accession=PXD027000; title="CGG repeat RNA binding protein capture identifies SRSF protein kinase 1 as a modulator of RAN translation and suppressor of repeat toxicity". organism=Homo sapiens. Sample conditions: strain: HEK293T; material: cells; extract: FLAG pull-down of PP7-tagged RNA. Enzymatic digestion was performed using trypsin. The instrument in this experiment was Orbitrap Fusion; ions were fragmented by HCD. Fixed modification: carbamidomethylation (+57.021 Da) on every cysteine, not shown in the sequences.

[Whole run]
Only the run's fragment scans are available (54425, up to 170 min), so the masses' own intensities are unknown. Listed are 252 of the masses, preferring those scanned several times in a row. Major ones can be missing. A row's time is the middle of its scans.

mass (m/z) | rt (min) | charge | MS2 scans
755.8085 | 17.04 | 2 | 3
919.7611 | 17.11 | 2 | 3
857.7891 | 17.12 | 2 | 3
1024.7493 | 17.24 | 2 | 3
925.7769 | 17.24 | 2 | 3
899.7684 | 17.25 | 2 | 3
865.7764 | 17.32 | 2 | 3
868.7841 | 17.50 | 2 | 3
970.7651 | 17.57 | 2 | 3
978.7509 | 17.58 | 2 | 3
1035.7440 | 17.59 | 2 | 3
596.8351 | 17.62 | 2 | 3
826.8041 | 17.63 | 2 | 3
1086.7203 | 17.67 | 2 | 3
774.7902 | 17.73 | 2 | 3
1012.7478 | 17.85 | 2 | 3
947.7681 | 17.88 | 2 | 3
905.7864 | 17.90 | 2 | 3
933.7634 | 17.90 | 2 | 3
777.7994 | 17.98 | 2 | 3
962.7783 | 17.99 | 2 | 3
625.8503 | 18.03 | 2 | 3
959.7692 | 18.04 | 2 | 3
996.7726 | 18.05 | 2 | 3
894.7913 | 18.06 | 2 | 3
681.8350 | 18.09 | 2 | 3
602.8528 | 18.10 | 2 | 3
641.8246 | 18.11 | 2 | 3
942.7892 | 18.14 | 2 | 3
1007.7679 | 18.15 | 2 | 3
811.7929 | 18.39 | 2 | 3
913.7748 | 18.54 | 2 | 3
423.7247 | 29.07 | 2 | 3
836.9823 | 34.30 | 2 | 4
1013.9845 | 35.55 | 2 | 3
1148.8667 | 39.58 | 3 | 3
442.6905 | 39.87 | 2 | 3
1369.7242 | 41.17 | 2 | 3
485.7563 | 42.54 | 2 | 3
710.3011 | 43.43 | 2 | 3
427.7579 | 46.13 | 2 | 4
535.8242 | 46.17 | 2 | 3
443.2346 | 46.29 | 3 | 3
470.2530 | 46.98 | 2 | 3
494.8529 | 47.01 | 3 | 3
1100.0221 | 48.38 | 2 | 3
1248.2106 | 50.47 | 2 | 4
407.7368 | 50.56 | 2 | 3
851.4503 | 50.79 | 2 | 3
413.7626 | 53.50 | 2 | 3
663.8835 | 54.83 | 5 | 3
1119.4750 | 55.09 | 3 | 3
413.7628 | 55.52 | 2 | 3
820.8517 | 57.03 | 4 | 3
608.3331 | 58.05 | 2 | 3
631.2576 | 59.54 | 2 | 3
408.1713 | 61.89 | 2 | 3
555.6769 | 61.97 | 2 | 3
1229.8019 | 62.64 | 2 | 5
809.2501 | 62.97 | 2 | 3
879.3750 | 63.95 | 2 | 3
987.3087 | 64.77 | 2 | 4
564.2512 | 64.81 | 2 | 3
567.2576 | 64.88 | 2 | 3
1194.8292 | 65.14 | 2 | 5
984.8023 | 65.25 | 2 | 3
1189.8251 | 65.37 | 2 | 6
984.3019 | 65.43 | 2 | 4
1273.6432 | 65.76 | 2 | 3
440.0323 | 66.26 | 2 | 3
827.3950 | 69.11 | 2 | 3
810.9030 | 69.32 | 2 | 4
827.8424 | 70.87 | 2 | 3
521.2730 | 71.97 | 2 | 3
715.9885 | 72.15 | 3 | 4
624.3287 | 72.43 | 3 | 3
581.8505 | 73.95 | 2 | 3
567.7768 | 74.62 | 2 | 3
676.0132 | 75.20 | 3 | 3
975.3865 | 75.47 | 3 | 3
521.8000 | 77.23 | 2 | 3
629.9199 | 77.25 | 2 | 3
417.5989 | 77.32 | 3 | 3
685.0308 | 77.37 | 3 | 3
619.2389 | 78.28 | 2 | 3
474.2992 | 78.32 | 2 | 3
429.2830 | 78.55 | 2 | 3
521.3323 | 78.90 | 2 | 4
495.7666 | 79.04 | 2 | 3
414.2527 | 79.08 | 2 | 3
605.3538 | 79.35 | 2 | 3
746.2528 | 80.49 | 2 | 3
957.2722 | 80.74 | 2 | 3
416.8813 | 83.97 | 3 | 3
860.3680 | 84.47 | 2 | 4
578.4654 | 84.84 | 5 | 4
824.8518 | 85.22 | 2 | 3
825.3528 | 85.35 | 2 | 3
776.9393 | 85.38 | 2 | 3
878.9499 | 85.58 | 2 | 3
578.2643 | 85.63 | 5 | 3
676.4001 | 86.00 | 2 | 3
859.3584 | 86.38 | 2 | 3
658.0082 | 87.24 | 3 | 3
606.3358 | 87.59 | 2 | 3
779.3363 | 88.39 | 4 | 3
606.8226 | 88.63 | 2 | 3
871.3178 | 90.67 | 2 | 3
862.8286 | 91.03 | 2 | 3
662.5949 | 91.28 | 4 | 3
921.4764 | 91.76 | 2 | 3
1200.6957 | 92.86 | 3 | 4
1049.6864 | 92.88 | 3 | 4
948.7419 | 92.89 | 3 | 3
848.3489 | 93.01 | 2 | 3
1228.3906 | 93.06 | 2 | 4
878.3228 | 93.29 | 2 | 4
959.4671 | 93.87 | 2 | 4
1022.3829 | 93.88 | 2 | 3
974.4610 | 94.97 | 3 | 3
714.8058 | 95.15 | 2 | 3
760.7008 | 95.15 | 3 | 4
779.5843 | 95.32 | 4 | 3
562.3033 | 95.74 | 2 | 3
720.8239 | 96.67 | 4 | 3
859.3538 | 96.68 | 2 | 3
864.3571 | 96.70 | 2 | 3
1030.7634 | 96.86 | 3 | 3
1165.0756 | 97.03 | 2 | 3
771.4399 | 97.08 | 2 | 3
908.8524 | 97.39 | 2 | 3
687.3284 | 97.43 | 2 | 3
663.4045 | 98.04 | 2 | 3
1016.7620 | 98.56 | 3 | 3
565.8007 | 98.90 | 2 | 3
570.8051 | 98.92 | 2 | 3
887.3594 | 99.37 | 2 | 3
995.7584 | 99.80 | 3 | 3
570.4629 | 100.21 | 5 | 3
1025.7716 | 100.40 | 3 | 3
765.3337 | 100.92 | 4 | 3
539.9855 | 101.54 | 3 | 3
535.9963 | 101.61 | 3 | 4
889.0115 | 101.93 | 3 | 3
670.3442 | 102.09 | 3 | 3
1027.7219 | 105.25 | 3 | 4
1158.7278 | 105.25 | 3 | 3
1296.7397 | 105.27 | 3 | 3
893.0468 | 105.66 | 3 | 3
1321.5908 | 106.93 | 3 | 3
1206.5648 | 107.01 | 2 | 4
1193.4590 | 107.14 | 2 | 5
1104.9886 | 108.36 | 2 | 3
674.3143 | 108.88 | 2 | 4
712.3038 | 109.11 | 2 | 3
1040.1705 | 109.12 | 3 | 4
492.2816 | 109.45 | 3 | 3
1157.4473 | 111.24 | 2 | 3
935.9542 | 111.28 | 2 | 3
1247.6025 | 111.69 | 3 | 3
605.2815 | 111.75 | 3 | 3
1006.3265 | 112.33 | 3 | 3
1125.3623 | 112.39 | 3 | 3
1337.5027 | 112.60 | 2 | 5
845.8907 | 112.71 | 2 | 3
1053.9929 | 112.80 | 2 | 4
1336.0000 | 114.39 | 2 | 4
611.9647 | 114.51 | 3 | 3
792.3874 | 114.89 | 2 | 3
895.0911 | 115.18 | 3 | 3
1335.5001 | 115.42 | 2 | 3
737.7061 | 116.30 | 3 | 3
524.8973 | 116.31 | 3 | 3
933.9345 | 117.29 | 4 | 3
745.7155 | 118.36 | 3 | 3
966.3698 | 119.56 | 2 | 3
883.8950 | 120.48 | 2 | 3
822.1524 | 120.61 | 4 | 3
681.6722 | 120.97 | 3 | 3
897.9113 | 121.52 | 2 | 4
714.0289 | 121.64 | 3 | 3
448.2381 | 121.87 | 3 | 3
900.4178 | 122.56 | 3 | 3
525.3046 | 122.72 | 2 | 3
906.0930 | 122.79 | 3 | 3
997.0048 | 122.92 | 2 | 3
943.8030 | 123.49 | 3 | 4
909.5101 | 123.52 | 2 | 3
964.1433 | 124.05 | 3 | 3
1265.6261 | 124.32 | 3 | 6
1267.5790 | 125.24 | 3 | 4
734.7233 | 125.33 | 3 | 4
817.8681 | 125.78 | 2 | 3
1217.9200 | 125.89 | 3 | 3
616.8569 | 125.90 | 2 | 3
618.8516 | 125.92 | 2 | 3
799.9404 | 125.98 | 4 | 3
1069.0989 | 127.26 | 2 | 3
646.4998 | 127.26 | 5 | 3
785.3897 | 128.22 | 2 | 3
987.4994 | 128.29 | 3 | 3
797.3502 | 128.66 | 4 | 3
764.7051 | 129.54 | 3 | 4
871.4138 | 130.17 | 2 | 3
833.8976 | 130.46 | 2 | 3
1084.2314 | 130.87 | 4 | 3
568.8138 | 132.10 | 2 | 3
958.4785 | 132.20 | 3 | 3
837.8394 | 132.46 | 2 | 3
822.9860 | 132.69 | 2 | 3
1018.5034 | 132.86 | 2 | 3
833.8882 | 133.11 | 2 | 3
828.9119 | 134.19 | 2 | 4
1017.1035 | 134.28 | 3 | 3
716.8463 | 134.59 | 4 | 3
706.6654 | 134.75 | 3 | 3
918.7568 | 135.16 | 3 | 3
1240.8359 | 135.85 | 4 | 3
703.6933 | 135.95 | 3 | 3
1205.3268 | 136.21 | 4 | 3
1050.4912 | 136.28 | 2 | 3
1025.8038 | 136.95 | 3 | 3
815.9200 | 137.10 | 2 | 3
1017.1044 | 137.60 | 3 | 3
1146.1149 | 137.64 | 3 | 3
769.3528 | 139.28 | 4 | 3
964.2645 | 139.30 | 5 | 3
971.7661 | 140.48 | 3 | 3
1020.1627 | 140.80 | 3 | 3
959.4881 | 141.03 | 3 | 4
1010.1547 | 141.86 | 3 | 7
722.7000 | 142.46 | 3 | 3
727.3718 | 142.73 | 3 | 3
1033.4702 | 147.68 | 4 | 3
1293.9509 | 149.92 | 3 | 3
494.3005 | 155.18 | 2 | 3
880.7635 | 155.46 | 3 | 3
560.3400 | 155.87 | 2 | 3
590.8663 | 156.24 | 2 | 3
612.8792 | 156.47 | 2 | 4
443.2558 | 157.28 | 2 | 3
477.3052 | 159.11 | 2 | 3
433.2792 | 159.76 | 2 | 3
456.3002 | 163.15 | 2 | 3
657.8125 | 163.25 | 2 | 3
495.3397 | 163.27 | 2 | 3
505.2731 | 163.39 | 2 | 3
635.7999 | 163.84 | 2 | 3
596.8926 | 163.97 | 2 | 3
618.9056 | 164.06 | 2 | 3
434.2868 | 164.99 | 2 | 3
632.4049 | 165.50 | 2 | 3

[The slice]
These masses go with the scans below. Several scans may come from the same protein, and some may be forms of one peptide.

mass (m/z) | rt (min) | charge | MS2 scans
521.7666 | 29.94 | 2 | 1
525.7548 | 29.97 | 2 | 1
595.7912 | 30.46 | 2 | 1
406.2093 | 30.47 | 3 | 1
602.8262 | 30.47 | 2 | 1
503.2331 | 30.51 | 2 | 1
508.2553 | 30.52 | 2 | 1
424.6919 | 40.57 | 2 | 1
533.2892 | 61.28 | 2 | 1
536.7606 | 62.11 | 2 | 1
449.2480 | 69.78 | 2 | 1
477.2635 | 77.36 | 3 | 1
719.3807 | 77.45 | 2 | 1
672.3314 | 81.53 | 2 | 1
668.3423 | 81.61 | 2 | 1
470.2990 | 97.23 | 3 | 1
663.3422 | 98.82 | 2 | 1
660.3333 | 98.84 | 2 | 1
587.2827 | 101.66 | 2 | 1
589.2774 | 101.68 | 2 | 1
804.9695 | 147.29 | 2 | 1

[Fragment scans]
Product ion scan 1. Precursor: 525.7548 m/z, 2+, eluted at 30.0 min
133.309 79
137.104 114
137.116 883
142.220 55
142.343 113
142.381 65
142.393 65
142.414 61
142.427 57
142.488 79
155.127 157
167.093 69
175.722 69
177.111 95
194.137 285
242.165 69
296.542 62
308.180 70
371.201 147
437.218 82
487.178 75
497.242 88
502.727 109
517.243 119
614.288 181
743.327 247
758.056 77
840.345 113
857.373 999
Sequence: GK[Label:13C(6)15N(2)]NENESEK[Label:13C(6)15N(2)] (0.99)
Peak assignments: [(155.127, "y1"), (371.201, "y3"), (614.288, "y5"), (743.327, "y6"), (857.373, "y7"), (497.242, "y8++"), (194.137, "b2"), (308.180, "b3"), (437.218, "b4"), (137.116, "y1-H2O"), (840.345, "y7-NH3"), (177.111, "b2-NH3"), (517.243, "p-NH3++"), (487.178, "int. NENE")]

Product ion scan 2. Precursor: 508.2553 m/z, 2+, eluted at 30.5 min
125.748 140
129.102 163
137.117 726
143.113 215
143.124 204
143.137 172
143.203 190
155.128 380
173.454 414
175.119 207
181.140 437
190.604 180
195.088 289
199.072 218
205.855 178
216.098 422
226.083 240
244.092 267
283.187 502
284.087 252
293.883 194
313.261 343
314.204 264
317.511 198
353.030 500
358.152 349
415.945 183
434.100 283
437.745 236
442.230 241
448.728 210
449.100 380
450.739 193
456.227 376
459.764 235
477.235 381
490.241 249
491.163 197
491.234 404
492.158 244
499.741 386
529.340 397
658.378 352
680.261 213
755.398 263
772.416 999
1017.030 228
Sequence: NENESEK[Label:2H(4)]R[Label:13C(6)] (0.99)
Peak assignments: [(181.140, "y1"), (313.261, "y2"), (529.340, "y4"), (658.378, "y5"), (772.416, "y6"), (244.092, "b2"), (755.398, "y6-NH3"), (442.230, "y7-H2O++"), (226.083, "b2-H2O"), (216.098, "a2"), (499.741, "p-NH3++")]

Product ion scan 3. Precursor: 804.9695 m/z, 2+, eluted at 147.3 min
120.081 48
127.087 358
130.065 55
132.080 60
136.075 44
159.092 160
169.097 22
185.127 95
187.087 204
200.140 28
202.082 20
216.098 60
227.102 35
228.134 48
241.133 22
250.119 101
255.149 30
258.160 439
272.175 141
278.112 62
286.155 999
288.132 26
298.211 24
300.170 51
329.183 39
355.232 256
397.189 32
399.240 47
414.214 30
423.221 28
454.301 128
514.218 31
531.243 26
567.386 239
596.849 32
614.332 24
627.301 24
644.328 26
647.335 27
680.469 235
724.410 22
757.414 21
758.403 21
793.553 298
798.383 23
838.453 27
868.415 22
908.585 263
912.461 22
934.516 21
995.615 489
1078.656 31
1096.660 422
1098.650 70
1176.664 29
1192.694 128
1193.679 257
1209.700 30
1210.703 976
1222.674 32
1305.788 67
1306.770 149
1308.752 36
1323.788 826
Sequence: VWINTSDIILVGLR[Label:13C(6)15N(4)] (0.99)
Peak assignments: [(185.127, "y1"), (298.211, "y2"), (355.232, "y3"), (454.301, "y4"), (567.386, "y5"), (680.469, "y6"), (793.553, "y7"), (908.585, "y8"), (995.615, "y9"), (1096.660, "y10"), (1210.703, "y11"), (1323.788, "y12"), (286.155, "b2"), (399.240, "b3"), (614.332, "b5"), (1078.656, "y10-H2O"), (1192.694, "y11-H2O"), (1193.679, "y11-NH3"), (596.849, "y11-H2O++"), (1305.788, "y12-H2O"), (1306.770, "y12-NH3"), (798.383, "b7-H2O"), (258.160, "a2"), (200.140, "int. IN-CO"), (216.098, "int. NT"), (228.134, "int. IN"), (272.175, "int. WI-CO"), (300.170, "int. WI"), (329.183, "int. INT"), (414.214, "int. WIN"), (159.092, "imm W")]

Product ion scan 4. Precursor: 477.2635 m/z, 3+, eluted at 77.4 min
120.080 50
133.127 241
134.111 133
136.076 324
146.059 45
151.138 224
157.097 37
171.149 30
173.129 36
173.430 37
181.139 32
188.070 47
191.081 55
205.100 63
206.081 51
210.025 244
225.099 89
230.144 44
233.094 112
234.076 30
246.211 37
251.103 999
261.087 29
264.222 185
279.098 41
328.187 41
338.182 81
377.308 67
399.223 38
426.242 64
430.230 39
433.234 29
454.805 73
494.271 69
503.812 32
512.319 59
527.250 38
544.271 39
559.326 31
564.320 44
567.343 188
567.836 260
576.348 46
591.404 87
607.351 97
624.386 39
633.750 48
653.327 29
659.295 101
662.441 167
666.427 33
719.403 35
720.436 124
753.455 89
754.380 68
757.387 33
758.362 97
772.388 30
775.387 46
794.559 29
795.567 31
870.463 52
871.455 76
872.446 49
Sequence: DYQDNK[Label:2H(4)]ADVILK[Label:2H(4)] (0.99)
Peak assignments: [(151.138, "y1"), (264.222, "y2"), (377.308, "y3"), (591.404, "y5"), (662.441, "y6"), (794.559, "y7"), (454.805, "y8++"), (512.319, "y9++"), (576.348, "y10++"), (279.098, "b2"), (133.127, "y1-H2O"), (134.111, "y1-NH3"), (246.211, "y2-H2O"), (567.343, "y10-H2O++"), (567.836, "y10-NH3++"), (261.087, "b2-H2O"), (251.103, "a2"), (328.187, "int. DVI"), (399.223, "int. ADVI"), (433.234, "int. DNK[Label:2H(4)]A"), (136.076, "imm Y")]

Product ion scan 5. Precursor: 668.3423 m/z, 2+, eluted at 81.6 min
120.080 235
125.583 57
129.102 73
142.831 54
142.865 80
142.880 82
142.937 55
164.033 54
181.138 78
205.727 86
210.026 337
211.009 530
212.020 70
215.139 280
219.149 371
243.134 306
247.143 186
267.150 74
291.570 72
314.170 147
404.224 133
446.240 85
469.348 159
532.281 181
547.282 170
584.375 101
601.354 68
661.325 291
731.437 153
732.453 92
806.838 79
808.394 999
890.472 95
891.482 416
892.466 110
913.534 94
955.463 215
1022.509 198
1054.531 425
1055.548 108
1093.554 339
Sequence: LEAMCFDGVK[Label:2H(4)]R[Label:13C(6)] (0.99)
Peak assignments: [(181.138, "y1"), (469.348, "y4"), (584.375, "y5"), (731.437, "y6"), (891.482, "y7"), (446.240, "y7++"), (1022.509, "y8"), (1093.554, "y9"), (547.282, "y9++"), (243.134, "b2"), (314.170, "b3"), (215.139, "a2"), (120.080, "imm F")]

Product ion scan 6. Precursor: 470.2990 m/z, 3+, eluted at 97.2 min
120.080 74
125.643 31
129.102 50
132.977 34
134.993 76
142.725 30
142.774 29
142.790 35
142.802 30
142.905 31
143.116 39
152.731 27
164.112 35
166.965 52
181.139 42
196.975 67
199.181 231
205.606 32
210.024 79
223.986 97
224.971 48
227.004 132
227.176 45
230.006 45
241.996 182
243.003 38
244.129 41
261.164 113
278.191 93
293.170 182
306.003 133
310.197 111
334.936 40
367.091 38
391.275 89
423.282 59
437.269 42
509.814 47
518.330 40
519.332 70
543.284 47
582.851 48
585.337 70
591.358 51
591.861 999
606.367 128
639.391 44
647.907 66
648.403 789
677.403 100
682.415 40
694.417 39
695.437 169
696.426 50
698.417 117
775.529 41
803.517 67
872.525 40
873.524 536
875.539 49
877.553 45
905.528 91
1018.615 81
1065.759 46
Sequence: ILFR[Label:13C(6)]PVASQLPR[Label:13C(6)] (0.99)
Peak assignments: [(181.139, "y1"), (278.191, "y2"), (391.275, "y3"), (519.332, "y4"), (606.367, "y5"), (677.403, "y6"), (873.524, "y8"), (437.269, "y8++"), (518.330, "y9++"), (591.861, "y10++"), (648.403, "y11++"), (227.176, "b2"), (803.517, "b7"), (1018.615, "b9"), (509.814, "b9++"), (164.112, "y1-NH3"), (261.164, "y2-NH3"), (582.851, "y10-H2O++"), (639.391, "y11-H2O++"), (199.181, "a2"), (775.529, "a7"), (310.197, "int. FR[Label:13C(6)]"), (423.282, "int. LFR[Label:13C(6)]"), (120.080, "imm F")]

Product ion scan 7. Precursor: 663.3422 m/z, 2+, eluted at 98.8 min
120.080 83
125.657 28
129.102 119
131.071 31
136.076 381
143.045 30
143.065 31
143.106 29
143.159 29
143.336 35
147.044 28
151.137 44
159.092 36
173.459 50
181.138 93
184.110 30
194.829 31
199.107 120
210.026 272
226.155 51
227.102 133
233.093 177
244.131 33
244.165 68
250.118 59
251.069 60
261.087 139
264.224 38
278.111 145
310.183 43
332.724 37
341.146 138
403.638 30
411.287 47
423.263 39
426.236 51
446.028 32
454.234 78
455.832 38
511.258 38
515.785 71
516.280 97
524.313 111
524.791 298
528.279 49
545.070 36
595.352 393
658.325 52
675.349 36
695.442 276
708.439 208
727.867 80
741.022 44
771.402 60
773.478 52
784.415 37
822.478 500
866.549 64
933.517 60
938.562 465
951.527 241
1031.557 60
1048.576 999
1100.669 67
Sequence: YNPENLATLER[Label:13C(6)] (0.99)
Peak assignments: [(181.138, "y1"), (310.183, "y2"), (423.263, "y3"), (524.313, "y4"), (595.352, "y5"), (708.439, "y6"), (822.478, "y7"), (951.527, "y8"), (1048.576, "y9"), (524.791, "y9++"), (278.111, "b2"), (933.517, "y8-H2O"), (1031.557, "y9-NH3"), (515.785, "y9-H2O++"), (516.280, "y9-NH3++"), (261.087, "b2-NH3"), (250.118, "a2"), (199.107, "int. PE-CO"), (227.102, "int. PE"), (341.146, "int. NPE"), (136.076, "imm Y")]

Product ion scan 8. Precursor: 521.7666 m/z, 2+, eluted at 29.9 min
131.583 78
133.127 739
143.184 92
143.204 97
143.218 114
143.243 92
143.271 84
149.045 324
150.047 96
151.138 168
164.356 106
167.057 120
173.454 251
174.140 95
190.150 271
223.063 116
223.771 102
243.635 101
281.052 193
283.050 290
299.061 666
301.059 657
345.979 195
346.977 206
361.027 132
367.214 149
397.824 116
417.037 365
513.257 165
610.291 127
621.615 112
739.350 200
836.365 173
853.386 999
Sequence: GK[Label:2H(4)]NENESEK[Label:2H(4)] (0.99)
Peak assignments: [(151.138, "y1"), (367.214, "y3"), (739.350, "y6"), (853.386, "y7"), (190.150, "b2"), (133.127, "y1-H2O"), (836.365, "y7-NH3"), (513.257, "p-NH3++")]

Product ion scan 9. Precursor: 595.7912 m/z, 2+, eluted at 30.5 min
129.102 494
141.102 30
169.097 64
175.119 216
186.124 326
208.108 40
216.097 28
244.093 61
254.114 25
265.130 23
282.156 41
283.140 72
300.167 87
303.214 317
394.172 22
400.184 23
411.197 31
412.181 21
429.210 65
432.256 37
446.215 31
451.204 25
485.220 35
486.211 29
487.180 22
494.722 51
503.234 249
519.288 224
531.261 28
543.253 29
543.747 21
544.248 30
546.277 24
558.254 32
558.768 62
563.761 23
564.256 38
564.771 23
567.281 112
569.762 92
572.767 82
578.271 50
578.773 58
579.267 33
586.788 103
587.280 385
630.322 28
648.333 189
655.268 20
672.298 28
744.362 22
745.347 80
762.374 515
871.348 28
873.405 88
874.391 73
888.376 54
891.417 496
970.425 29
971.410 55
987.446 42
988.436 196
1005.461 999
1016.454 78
Sequence: GKNENESEKR (0.99)
Peak assignments: [(175.119, "y1"), (303.214, "y2"), (432.256, "y3"), (519.288, "y4"), (648.333, "y5"), (762.374, "y6"), (891.417, "y7"), (446.215, "y7++"), (1005.461, "y8"), (503.234, "y8++"), (567.281, "y9++"), (186.124, "b2"), (300.167, "b3"), (429.210, "b4"), (543.253, "b5"), (672.298, "b6"), (888.376, "b8"), (630.322, "y5-H2O"), (744.362, "y6-H2O"), (745.347, "y6-NH3"), (873.405, "y7-H2O"), (874.391, "y7-NH3"), (987.446, "y8-H2O"), (988.436, "y8-NH3"), (494.722, "y8-NH3++"), (558.768, "y9-NH3++"), (169.097, "b2-NH3"), (282.156, "b3-H2O"), (283.140, "b3-NH3"), (411.197, "b4-H2O"), (412.181, "b4-NH3"), (655.268, "b6-NH3"), (871.348, "b8-NH3"), (586.788, "p-H2O++"), (587.280, "p-NH3++"), (216.097, "int. NE-CO"), (244.093, "int. NE"), (487.180, "int. NENE")]

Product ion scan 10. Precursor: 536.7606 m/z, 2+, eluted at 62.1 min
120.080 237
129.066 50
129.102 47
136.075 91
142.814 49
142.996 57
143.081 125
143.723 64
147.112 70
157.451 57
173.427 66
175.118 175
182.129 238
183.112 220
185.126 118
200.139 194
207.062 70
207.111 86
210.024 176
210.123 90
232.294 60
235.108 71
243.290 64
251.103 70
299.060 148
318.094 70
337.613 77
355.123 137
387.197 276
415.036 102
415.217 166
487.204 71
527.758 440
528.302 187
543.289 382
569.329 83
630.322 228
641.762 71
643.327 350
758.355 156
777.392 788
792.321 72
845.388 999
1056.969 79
Sequence: QVSDDLTER[Label:13C(6)15N(4)] (0.99)
Peak assignments: [(185.126, "y1"), (415.217, "y3"), (528.302, "y4"), (643.327, "y5"), (758.355, "y6"), (845.388, "y7"), (210.123, "b2-H2O"), (200.139, "a2"), (527.758, "p-H2O++"), (318.094, "int. SDD")]

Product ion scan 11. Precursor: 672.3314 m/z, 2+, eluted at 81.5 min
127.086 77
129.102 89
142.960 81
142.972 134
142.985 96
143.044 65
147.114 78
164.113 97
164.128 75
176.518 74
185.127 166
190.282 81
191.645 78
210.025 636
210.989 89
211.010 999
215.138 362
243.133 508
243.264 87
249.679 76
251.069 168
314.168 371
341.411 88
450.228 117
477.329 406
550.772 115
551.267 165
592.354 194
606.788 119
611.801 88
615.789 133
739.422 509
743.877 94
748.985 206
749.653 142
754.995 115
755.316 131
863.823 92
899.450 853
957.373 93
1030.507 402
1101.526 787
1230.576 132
Against scan 5, the neutral mass is about 7.98 Da heavier. Recurring here: scan 5's b2 and b3. Shifted by that mass, divided by the ion's charge: that scan's y4 to 477.329, y5 to 592.354, y6 to 739.422, y7 to 899.450, y7++ to 450.228.
Sequence: LEAMCFDGVK[Label:13C(6)15N(2)]R[Label:13C(6)15N(4)] (0.99)
Peak assignments: [(185.127, "y1"), (477.329, "y4"), (592.354, "y5"), (739.422, "y6"), (899.450, "y7"), (450.228, "y7++"), (1101.526, "y9"), (551.267, "y9++"), (1230.576, "y10"), (615.789, "y10++"), (243.133, "b2"), (314.168, "b3"), (606.788, "y10-H2O++"), (215.138, "a2")]

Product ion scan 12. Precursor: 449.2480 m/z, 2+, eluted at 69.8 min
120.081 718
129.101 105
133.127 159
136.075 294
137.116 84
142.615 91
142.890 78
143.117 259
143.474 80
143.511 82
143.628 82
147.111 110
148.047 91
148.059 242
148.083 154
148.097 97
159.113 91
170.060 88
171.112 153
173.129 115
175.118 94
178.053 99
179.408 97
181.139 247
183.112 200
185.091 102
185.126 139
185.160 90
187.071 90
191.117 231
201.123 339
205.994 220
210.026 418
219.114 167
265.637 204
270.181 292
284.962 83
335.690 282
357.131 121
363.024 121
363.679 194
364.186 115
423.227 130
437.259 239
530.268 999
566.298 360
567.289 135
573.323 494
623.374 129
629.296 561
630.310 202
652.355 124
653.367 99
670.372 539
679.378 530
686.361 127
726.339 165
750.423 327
Sequence: FALEQQR[Label:13C(6)] (0.99)
Peak assignments: [(181.139, "y1"), (437.259, "y3"), (566.298, "y4"), (679.378, "y5"), (750.423, "y6"), (219.114, "b2"), (191.117, "a2"), (120.081, "imm F")]

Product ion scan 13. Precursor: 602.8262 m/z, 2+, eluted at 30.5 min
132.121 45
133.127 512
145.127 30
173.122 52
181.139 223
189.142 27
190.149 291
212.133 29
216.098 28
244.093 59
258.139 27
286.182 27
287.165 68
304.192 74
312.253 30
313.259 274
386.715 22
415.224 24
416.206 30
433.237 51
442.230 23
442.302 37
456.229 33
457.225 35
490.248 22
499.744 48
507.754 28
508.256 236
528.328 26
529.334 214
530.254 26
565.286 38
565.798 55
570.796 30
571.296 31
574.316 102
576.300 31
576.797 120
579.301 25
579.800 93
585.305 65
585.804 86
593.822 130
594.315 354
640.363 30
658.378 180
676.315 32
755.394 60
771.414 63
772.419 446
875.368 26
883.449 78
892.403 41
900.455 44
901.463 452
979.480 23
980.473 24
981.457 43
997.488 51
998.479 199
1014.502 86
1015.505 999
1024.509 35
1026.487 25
Compared with scan 2, this peptide measures about 189.14 Da heavier. Shared peaks include scan 2's y1, y2, y4, y5 and y6. Shifted by that mass: scan 2's b2 to 433.237 (b4 here).
Sequence: GK[Label:2H(4)]NENESEK[Label:2H(4)]R[Label:13C(6)] (0.99)
Peak assignments: [(181.139, "y1"), (313.259, "y2"), (442.302, "y3"), (529.334, "y4"), (658.378, "y5"), (772.419, "y6"), (386.715, "y6++"), (901.463, "y7"), (1015.505, "y8"), (508.256, "y8++"), (574.316, "y9++"), (190.149, "b2"), (304.192, "b3"), (433.237, "b4"), (676.315, "b6"), (1024.509, "b9"), (640.363, "y5-H2O"), (755.394, "y6-NH3"), (883.449, "y7-H2O"), (442.230, "y7-H2O++"), (997.488, "y8-H2O"), (998.479, "y8-NH3"), (499.744, "y8-NH3++"), (565.798, "y9-NH3++"), (173.122, "b2-NH3"), (286.182, "b3-H2O"), (287.165, "b3-NH3"), (415.224, "b4-H2O"), (416.206, "b4-NH3"), (530.254, "b5-NH3"), (875.368, "b8-NH3"), (593.822, "p-H2O++"), (594.315, "p-NH3++"), (216.098, "int. NE-CO"), (244.093, "int. NE")]

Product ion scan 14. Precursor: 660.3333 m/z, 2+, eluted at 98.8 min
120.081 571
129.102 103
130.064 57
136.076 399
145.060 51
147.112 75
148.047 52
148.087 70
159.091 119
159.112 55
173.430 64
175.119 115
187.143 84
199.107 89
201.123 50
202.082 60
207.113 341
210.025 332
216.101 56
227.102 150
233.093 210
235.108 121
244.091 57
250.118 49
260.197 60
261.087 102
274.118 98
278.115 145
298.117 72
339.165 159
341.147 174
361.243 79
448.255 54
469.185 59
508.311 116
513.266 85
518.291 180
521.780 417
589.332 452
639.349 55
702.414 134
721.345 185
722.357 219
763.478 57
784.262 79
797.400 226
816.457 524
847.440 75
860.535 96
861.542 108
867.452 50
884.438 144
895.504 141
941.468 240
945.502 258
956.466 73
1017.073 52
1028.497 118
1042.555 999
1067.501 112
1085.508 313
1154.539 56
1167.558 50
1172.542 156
Compared with scan 7, the neutral mass is about 6.02 Da lighter. The peaks in common include that scan's b2. Shifted by that mass: that scan's y1 to 175.119, y4 to 518.291, y5 to 589.332, y6 to 702.414, y7 to 816.457.
Sequence: YNPENLATLER (0.99)
Peak assignments: [(175.119, "y1"), (518.291, "y4"), (589.332, "y5"), (702.414, "y6"), (816.457, "y7"), (945.502, "y8"), (1042.555, "y9"), (521.780, "y9++"), (278.115, "b2"), (513.266, "y9-NH3++"), (261.087, "b2-NH3"), (250.118, "a2"), (341.147, "int. NPE"), (136.076, "imm Y")]

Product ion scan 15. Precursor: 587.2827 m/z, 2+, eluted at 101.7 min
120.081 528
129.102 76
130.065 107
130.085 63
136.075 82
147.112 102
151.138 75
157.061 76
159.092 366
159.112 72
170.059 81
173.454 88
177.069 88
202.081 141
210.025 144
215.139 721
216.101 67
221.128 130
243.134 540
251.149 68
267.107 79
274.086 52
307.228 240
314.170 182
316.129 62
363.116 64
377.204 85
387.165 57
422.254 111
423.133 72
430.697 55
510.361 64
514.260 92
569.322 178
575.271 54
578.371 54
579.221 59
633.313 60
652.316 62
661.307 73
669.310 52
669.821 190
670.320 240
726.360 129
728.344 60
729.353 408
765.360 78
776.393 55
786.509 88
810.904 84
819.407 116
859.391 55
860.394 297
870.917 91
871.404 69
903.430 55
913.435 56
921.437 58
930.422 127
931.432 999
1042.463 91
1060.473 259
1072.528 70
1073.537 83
Relative to scan 5, this peptide measures about 162.12 Da lighter. Recurring here: scan 5's b2 and b3. Shifted by that mass: that scan's y4 to 307.228 (y3 here), y5 to 422.254 (y4 here), y6 to 569.322 (y5 here), y7 to 729.353 (y6 here), y8 to 860.394 (y7 here).
Sequence: LEAMCFDGVK[Label:2H(4)] (0.99)
Peak assignments: [(151.138, "y1"), (307.228, "y3"), (422.254, "y4"), (569.322, "y5"), (729.353, "y6"), (860.394, "y7"), (430.697, "y7++"), (931.432, "y8"), (1060.473, "y9"), (243.134, "b2"), (314.170, "b3"), (1042.463, "y9-H2O"), (215.139, "a2"), (363.116, "int. AMC"), (423.133, "int. CFD"), (120.081, "imm F")]

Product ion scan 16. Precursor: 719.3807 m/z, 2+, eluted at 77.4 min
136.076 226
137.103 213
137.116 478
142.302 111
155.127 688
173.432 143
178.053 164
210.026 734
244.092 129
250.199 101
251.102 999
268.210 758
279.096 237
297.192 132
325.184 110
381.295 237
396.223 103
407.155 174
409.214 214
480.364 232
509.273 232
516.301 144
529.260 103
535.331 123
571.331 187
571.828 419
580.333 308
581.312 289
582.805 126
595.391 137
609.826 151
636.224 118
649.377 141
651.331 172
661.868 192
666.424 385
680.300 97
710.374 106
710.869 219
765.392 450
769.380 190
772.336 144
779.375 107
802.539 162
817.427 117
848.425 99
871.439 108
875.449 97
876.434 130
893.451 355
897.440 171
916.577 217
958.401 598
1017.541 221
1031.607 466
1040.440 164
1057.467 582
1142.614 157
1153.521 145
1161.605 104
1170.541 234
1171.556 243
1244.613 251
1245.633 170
Relative to scan 4, the neutral mass is about 7.98 Da heavier. The peaks in common include scan 4's b2. Shifted by that mass, divided by the ion's charge: that scan's y7 to 802.539, y9++ to 516.301, y10++ to 580.333.
Sequence: DYQDNK[Label:13C(6)15N(2)]ADVILK[Label:13C(6)15N(2)] (0.99)
Peak assignments: [(155.127, "y1"), (268.210, "y2"), (381.295, "y3"), (480.364, "y4"), (595.391, "y5"), (666.424, "y6"), (802.539, "y7"), (916.577, "y8"), (1031.607, "y9"), (516.301, "y9++"), (580.333, "y10++"), (661.868, "y11++"), (279.096, "b2"), (407.155, "b3"), (636.224, "b5"), (772.336, "b6"), (958.401, "b8"), (1057.467, "b9"), (1170.541, "b10"), (137.116, "y1-H2O"), (250.199, "y2-H2O"), (571.331, "y10-H2O++"), (571.828, "y10-NH3++"), (1040.440, "b9-NH3"), (1153.521, "b10-NH3"), (251.102, "a2"), (710.374, "p-H2O++"), (710.869, "p-NH3++"), (244.092, "int. QD"), (136.076, "imm Y")]

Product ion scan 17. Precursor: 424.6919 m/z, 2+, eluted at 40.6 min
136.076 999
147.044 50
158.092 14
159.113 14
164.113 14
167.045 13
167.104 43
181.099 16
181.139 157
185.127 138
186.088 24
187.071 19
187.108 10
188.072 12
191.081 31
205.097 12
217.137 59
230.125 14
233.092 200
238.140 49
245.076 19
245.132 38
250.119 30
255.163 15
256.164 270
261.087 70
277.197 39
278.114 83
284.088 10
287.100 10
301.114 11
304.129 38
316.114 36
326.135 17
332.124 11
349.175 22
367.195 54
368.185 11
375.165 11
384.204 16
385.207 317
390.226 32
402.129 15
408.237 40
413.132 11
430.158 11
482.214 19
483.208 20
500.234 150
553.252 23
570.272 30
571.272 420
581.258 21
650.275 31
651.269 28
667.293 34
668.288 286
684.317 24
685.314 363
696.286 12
Sequence: YNADEAR[Label:13C(6)15N(4)] (0.99)
Peak assignments: [(185.127, "y1"), (256.164, "y2"), (385.207, "y3"), (500.234, "y4"), (571.272, "y5"), (685.314, "y6"), (278.114, "b2"), (367.195, "y3-H2O"), (483.208, "y4-NH3"), (668.288, "y6-NH3"), (261.087, "b2-NH3"), (332.124, "b3-NH3"), (250.119, "a2"), (158.092, "int. NA-CO"), (186.088, "int. NA"), (187.071, "int. AD"), (245.076, "int. DE"), (301.114, "int. NAD"), (316.114, "int. ADE"), (430.158, "int. NADE"), (136.076, "imm Y")]

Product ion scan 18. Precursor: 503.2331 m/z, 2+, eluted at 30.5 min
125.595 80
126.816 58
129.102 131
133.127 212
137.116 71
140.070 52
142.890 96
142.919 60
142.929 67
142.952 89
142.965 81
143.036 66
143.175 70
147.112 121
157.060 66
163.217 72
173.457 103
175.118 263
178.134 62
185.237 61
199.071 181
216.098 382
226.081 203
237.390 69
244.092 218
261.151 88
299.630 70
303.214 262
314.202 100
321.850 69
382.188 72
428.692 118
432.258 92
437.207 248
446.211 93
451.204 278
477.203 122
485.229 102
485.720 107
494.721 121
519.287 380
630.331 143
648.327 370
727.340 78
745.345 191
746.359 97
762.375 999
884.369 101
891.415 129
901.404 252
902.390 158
Against scan 9, this peptide measures about 185.12 Da lighter. Shared peaks include scan 9's y1, y2, y3, y4, y5, y6, y7 and y7++. Shifted by that mass: scan 9's b4 to 244.092 (b2 here).
Sequence: NENESEKR (0.99)
Peak assignments: [(175.118, "y1"), (303.214, "y2"), (432.258, "y3"), (519.287, "y4"), (648.327, "y5"), (762.375, "y6"), (891.415, "y7"), (446.211, "y7++"), (244.092, "b2"), (745.345, "y6-NH3"), (437.207, "y7-H2O++"), (226.081, "b2-H2O"), (216.098, "a2"), (494.721, "p-NH3++")]

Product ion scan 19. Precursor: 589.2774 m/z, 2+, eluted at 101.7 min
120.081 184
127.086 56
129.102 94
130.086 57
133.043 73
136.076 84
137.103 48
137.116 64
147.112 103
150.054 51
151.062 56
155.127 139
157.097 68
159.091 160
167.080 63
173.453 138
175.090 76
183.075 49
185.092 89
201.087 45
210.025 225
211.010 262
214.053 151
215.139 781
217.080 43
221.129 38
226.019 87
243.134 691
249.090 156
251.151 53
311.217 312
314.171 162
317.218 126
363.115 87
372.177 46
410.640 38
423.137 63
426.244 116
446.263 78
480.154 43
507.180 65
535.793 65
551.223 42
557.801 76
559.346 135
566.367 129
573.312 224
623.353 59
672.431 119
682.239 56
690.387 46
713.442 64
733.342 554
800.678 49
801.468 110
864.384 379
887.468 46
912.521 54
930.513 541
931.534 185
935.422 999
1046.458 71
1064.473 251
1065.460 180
Relative to scan 15, this peptide measures about 3.99 Da heavier. Shared peaks include that scan's b2 and b3. Shifted by that mass: scan 15's y1 to 155.127, y3 to 311.217, y4 to 426.244, y5 to 573.312, y6 to 733.342.
Sequence: LEAMCFDGVK[Label:13C(6)15N(2)] (0.99)
Peak assignments: [(155.127, "y1"), (311.217, "y3"), (426.244, "y4"), (573.312, "y5"), (733.342, "y6"), (864.384, "y7"), (935.422, "y8"), (243.134, "b2"), (314.171, "b3"), (137.116, "y1-H2O"), (1046.458, "y9-H2O"), (215.139, "a2"), (129.102, "int. GV-CO"), (157.097, "int. GV"), (183.075, "int. EA-H2O"), (201.087, "int. EA"), (363.115, "int. AMC"), (480.154, "int. CFDG"), (120.081, "imm F"), (133.043, "imm C(cam)")]

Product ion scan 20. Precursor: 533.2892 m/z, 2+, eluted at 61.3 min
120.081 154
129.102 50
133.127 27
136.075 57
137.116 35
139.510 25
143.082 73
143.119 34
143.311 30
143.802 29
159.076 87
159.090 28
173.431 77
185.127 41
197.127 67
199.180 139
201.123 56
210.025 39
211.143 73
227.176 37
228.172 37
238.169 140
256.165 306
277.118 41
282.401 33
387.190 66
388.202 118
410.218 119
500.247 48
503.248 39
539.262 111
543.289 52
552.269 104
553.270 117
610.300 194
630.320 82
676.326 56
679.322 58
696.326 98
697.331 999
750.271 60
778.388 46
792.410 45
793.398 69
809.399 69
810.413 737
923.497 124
Sequence: AAIISAEGDSK[Label:2H(4)] (0.99)
Peak assignments: [(238.169, "y2"), (410.218, "y4"), (539.262, "y5"), (610.300, "y6"), (697.331, "y7"), (810.413, "y8"), (923.497, "y9"), (143.082, "b2"), (256.165, "b3"), (133.127, "y1-H2O"), (679.322, "y7-H2O"), (792.410, "y8-H2O"), (228.172, "a3"), (159.076, "int. SA"), (185.127, "int. AI"), (199.180, "int. II-CO"), (201.123, "int. IS"), (227.176, "int. II")]

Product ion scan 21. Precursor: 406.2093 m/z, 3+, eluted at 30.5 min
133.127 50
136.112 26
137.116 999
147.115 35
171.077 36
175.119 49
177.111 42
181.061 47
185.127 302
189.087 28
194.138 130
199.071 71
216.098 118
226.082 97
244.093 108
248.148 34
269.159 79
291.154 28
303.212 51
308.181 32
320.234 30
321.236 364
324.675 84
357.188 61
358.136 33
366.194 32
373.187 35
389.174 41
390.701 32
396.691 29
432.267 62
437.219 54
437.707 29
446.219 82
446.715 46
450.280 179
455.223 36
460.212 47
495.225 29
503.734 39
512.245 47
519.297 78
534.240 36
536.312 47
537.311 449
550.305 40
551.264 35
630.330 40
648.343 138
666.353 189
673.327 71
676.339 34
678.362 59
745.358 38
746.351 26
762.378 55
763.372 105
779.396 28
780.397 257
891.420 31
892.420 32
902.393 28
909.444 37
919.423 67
Compared with scan 1, the neutral mass is about 166.11 Da heavier. Recurring here: scan 1's b2, b3 and b4. Moved by the same mass: scan 1's y1 to 321.236 (y2 here), y3 to 537.311 (y4 here), y5 to 780.397 (y6 here), y6 to 909.444 (y7 here).
Sequence: GK[Label:13C(6)15N(2)]NENESEK[Label:13C(6)15N(2)]R[Label:13C(6)15N(4)] (0.99)
Peak assignments: [(185.127, "y1"), (321.236, "y2"), (450.280, "y3"), (537.311, "y4"), (269.159, "y4++"), (666.353, "y5"), (780.397, "y6"), (390.701, "y6++"), (909.444, "y7"), (455.223, "y7++"), (512.245, "y8++"), (194.138, "b2"), (308.181, "b3"), (437.219, "b4"), (551.264, "b5"), (432.267, "y3-H2O"), (519.297, "y4-H2O"), (648.343, "y5-H2O"), (324.675, "y5-H2O++"), (763.372, "y6-NH3"), (892.420, "y7-NH3"), (446.219, "y7-H2O++"), (503.734, "y8-NH3++"), (177.111, "b2-NH3"), (291.154, "b3-NH3"), (534.240, "b5-NH3"), (216.098, "int. NE-CO"), (226.082, "int. NE-H2O"), (244.093, "int. NE"), (358.136, "int. NEN")]

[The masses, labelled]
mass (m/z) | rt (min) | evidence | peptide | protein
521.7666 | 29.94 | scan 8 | GK[Label:2H(4)]NENESEK[Label:2H(4)] | EIF1AX (or a close relative)
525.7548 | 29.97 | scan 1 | GK[Label:13C(6)15N(2)]NENESEK[Label:13C(6)15N(2)] | EIF1AX (or a close relative)
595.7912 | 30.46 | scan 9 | GKNENESEKR | EIF1AX (or a close relative)
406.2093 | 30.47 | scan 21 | GK[Label:13C(6)15N(2)]NENESEK[Label:13C(6)15N(2)]R[Label:13C(6)15N(4)] | EIF1AX (or a close relative)
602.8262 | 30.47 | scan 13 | GK[Label:2H(4)]NENESEK[Label:2H(4)]R[Label:13C(6)] | EIF1AX (or a close relative)
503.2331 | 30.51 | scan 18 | NENESEKR | EIF1AX (or a close relative)
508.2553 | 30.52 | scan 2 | NENESEK[Label:2H(4)]R[Label:13C(6)] | EIF1AX (or a close relative)
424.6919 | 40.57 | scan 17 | YNADEAR[Label:13C(6)15N(4)] | EIF1AX (or a close relative)
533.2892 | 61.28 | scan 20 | AAIISAEGDSK[Label:2H(4)] | PHB1
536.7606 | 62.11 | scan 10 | QVSDDLTER[Label:13C(6)15N(4)] | PHB1
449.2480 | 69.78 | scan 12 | FALEQQR[Label:13C(6)] | NOP14
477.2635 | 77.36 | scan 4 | DYQDNK[Label:2H(4)]ADVILK[Label:2H(4)] | EIF1AX (or a close relative)
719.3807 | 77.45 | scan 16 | DYQDNK[Label:13C(6)15N(2)]ADVILK[Label:13C(6)15N(2)] | EIF1AX (or a close relative)
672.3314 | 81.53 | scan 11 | LEAMCFDGVK[Label:13C(6)15N(2)]R[Label:13C(6)15N(4)] | EIF1AX
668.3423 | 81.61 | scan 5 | LEAMCFDGVK[Label:2H(4)]R[Label:13C(6)] | EIF1AX
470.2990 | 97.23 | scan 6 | ILFR[Label:13C(6)]PVASQLPR[Label:13C(6)] | PHB1
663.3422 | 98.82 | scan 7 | YNPENLATLER[Label:13C(6)] | EIF3K
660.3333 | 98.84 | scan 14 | YNPENLATLER | EIF3K
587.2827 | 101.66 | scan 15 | LEAMCFDGVK[Label:2H(4)] | EIF1AX
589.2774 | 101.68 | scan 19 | LEAMCFDGVK[Label:13C(6)15N(2)] | EIF1AX
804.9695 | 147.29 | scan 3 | VWINTSDIILVGLR[Label:13C(6)15N(4)] | EIF1AX (or a close relative)

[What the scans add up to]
- Scans 1, 2, 3, 4, 5, 8, 9, 11, 13, 15, 16, 17, 18, 19 and 21: 8 peptides of Eukaryotic translation initiation factor 1A, X-chromosomal (EIF1AX, P47813). These scans cover residues 15-24, 47-57 and 69-101 of its 144 residues. 6 of the peptides could also come from a close relative.
- Scans 6, 10 and 20: 3 peptides of Prohibitin 1 (PHB1, P35232). These scans cover residues 94-105, 149-157 and 209-219 of its 272 residues.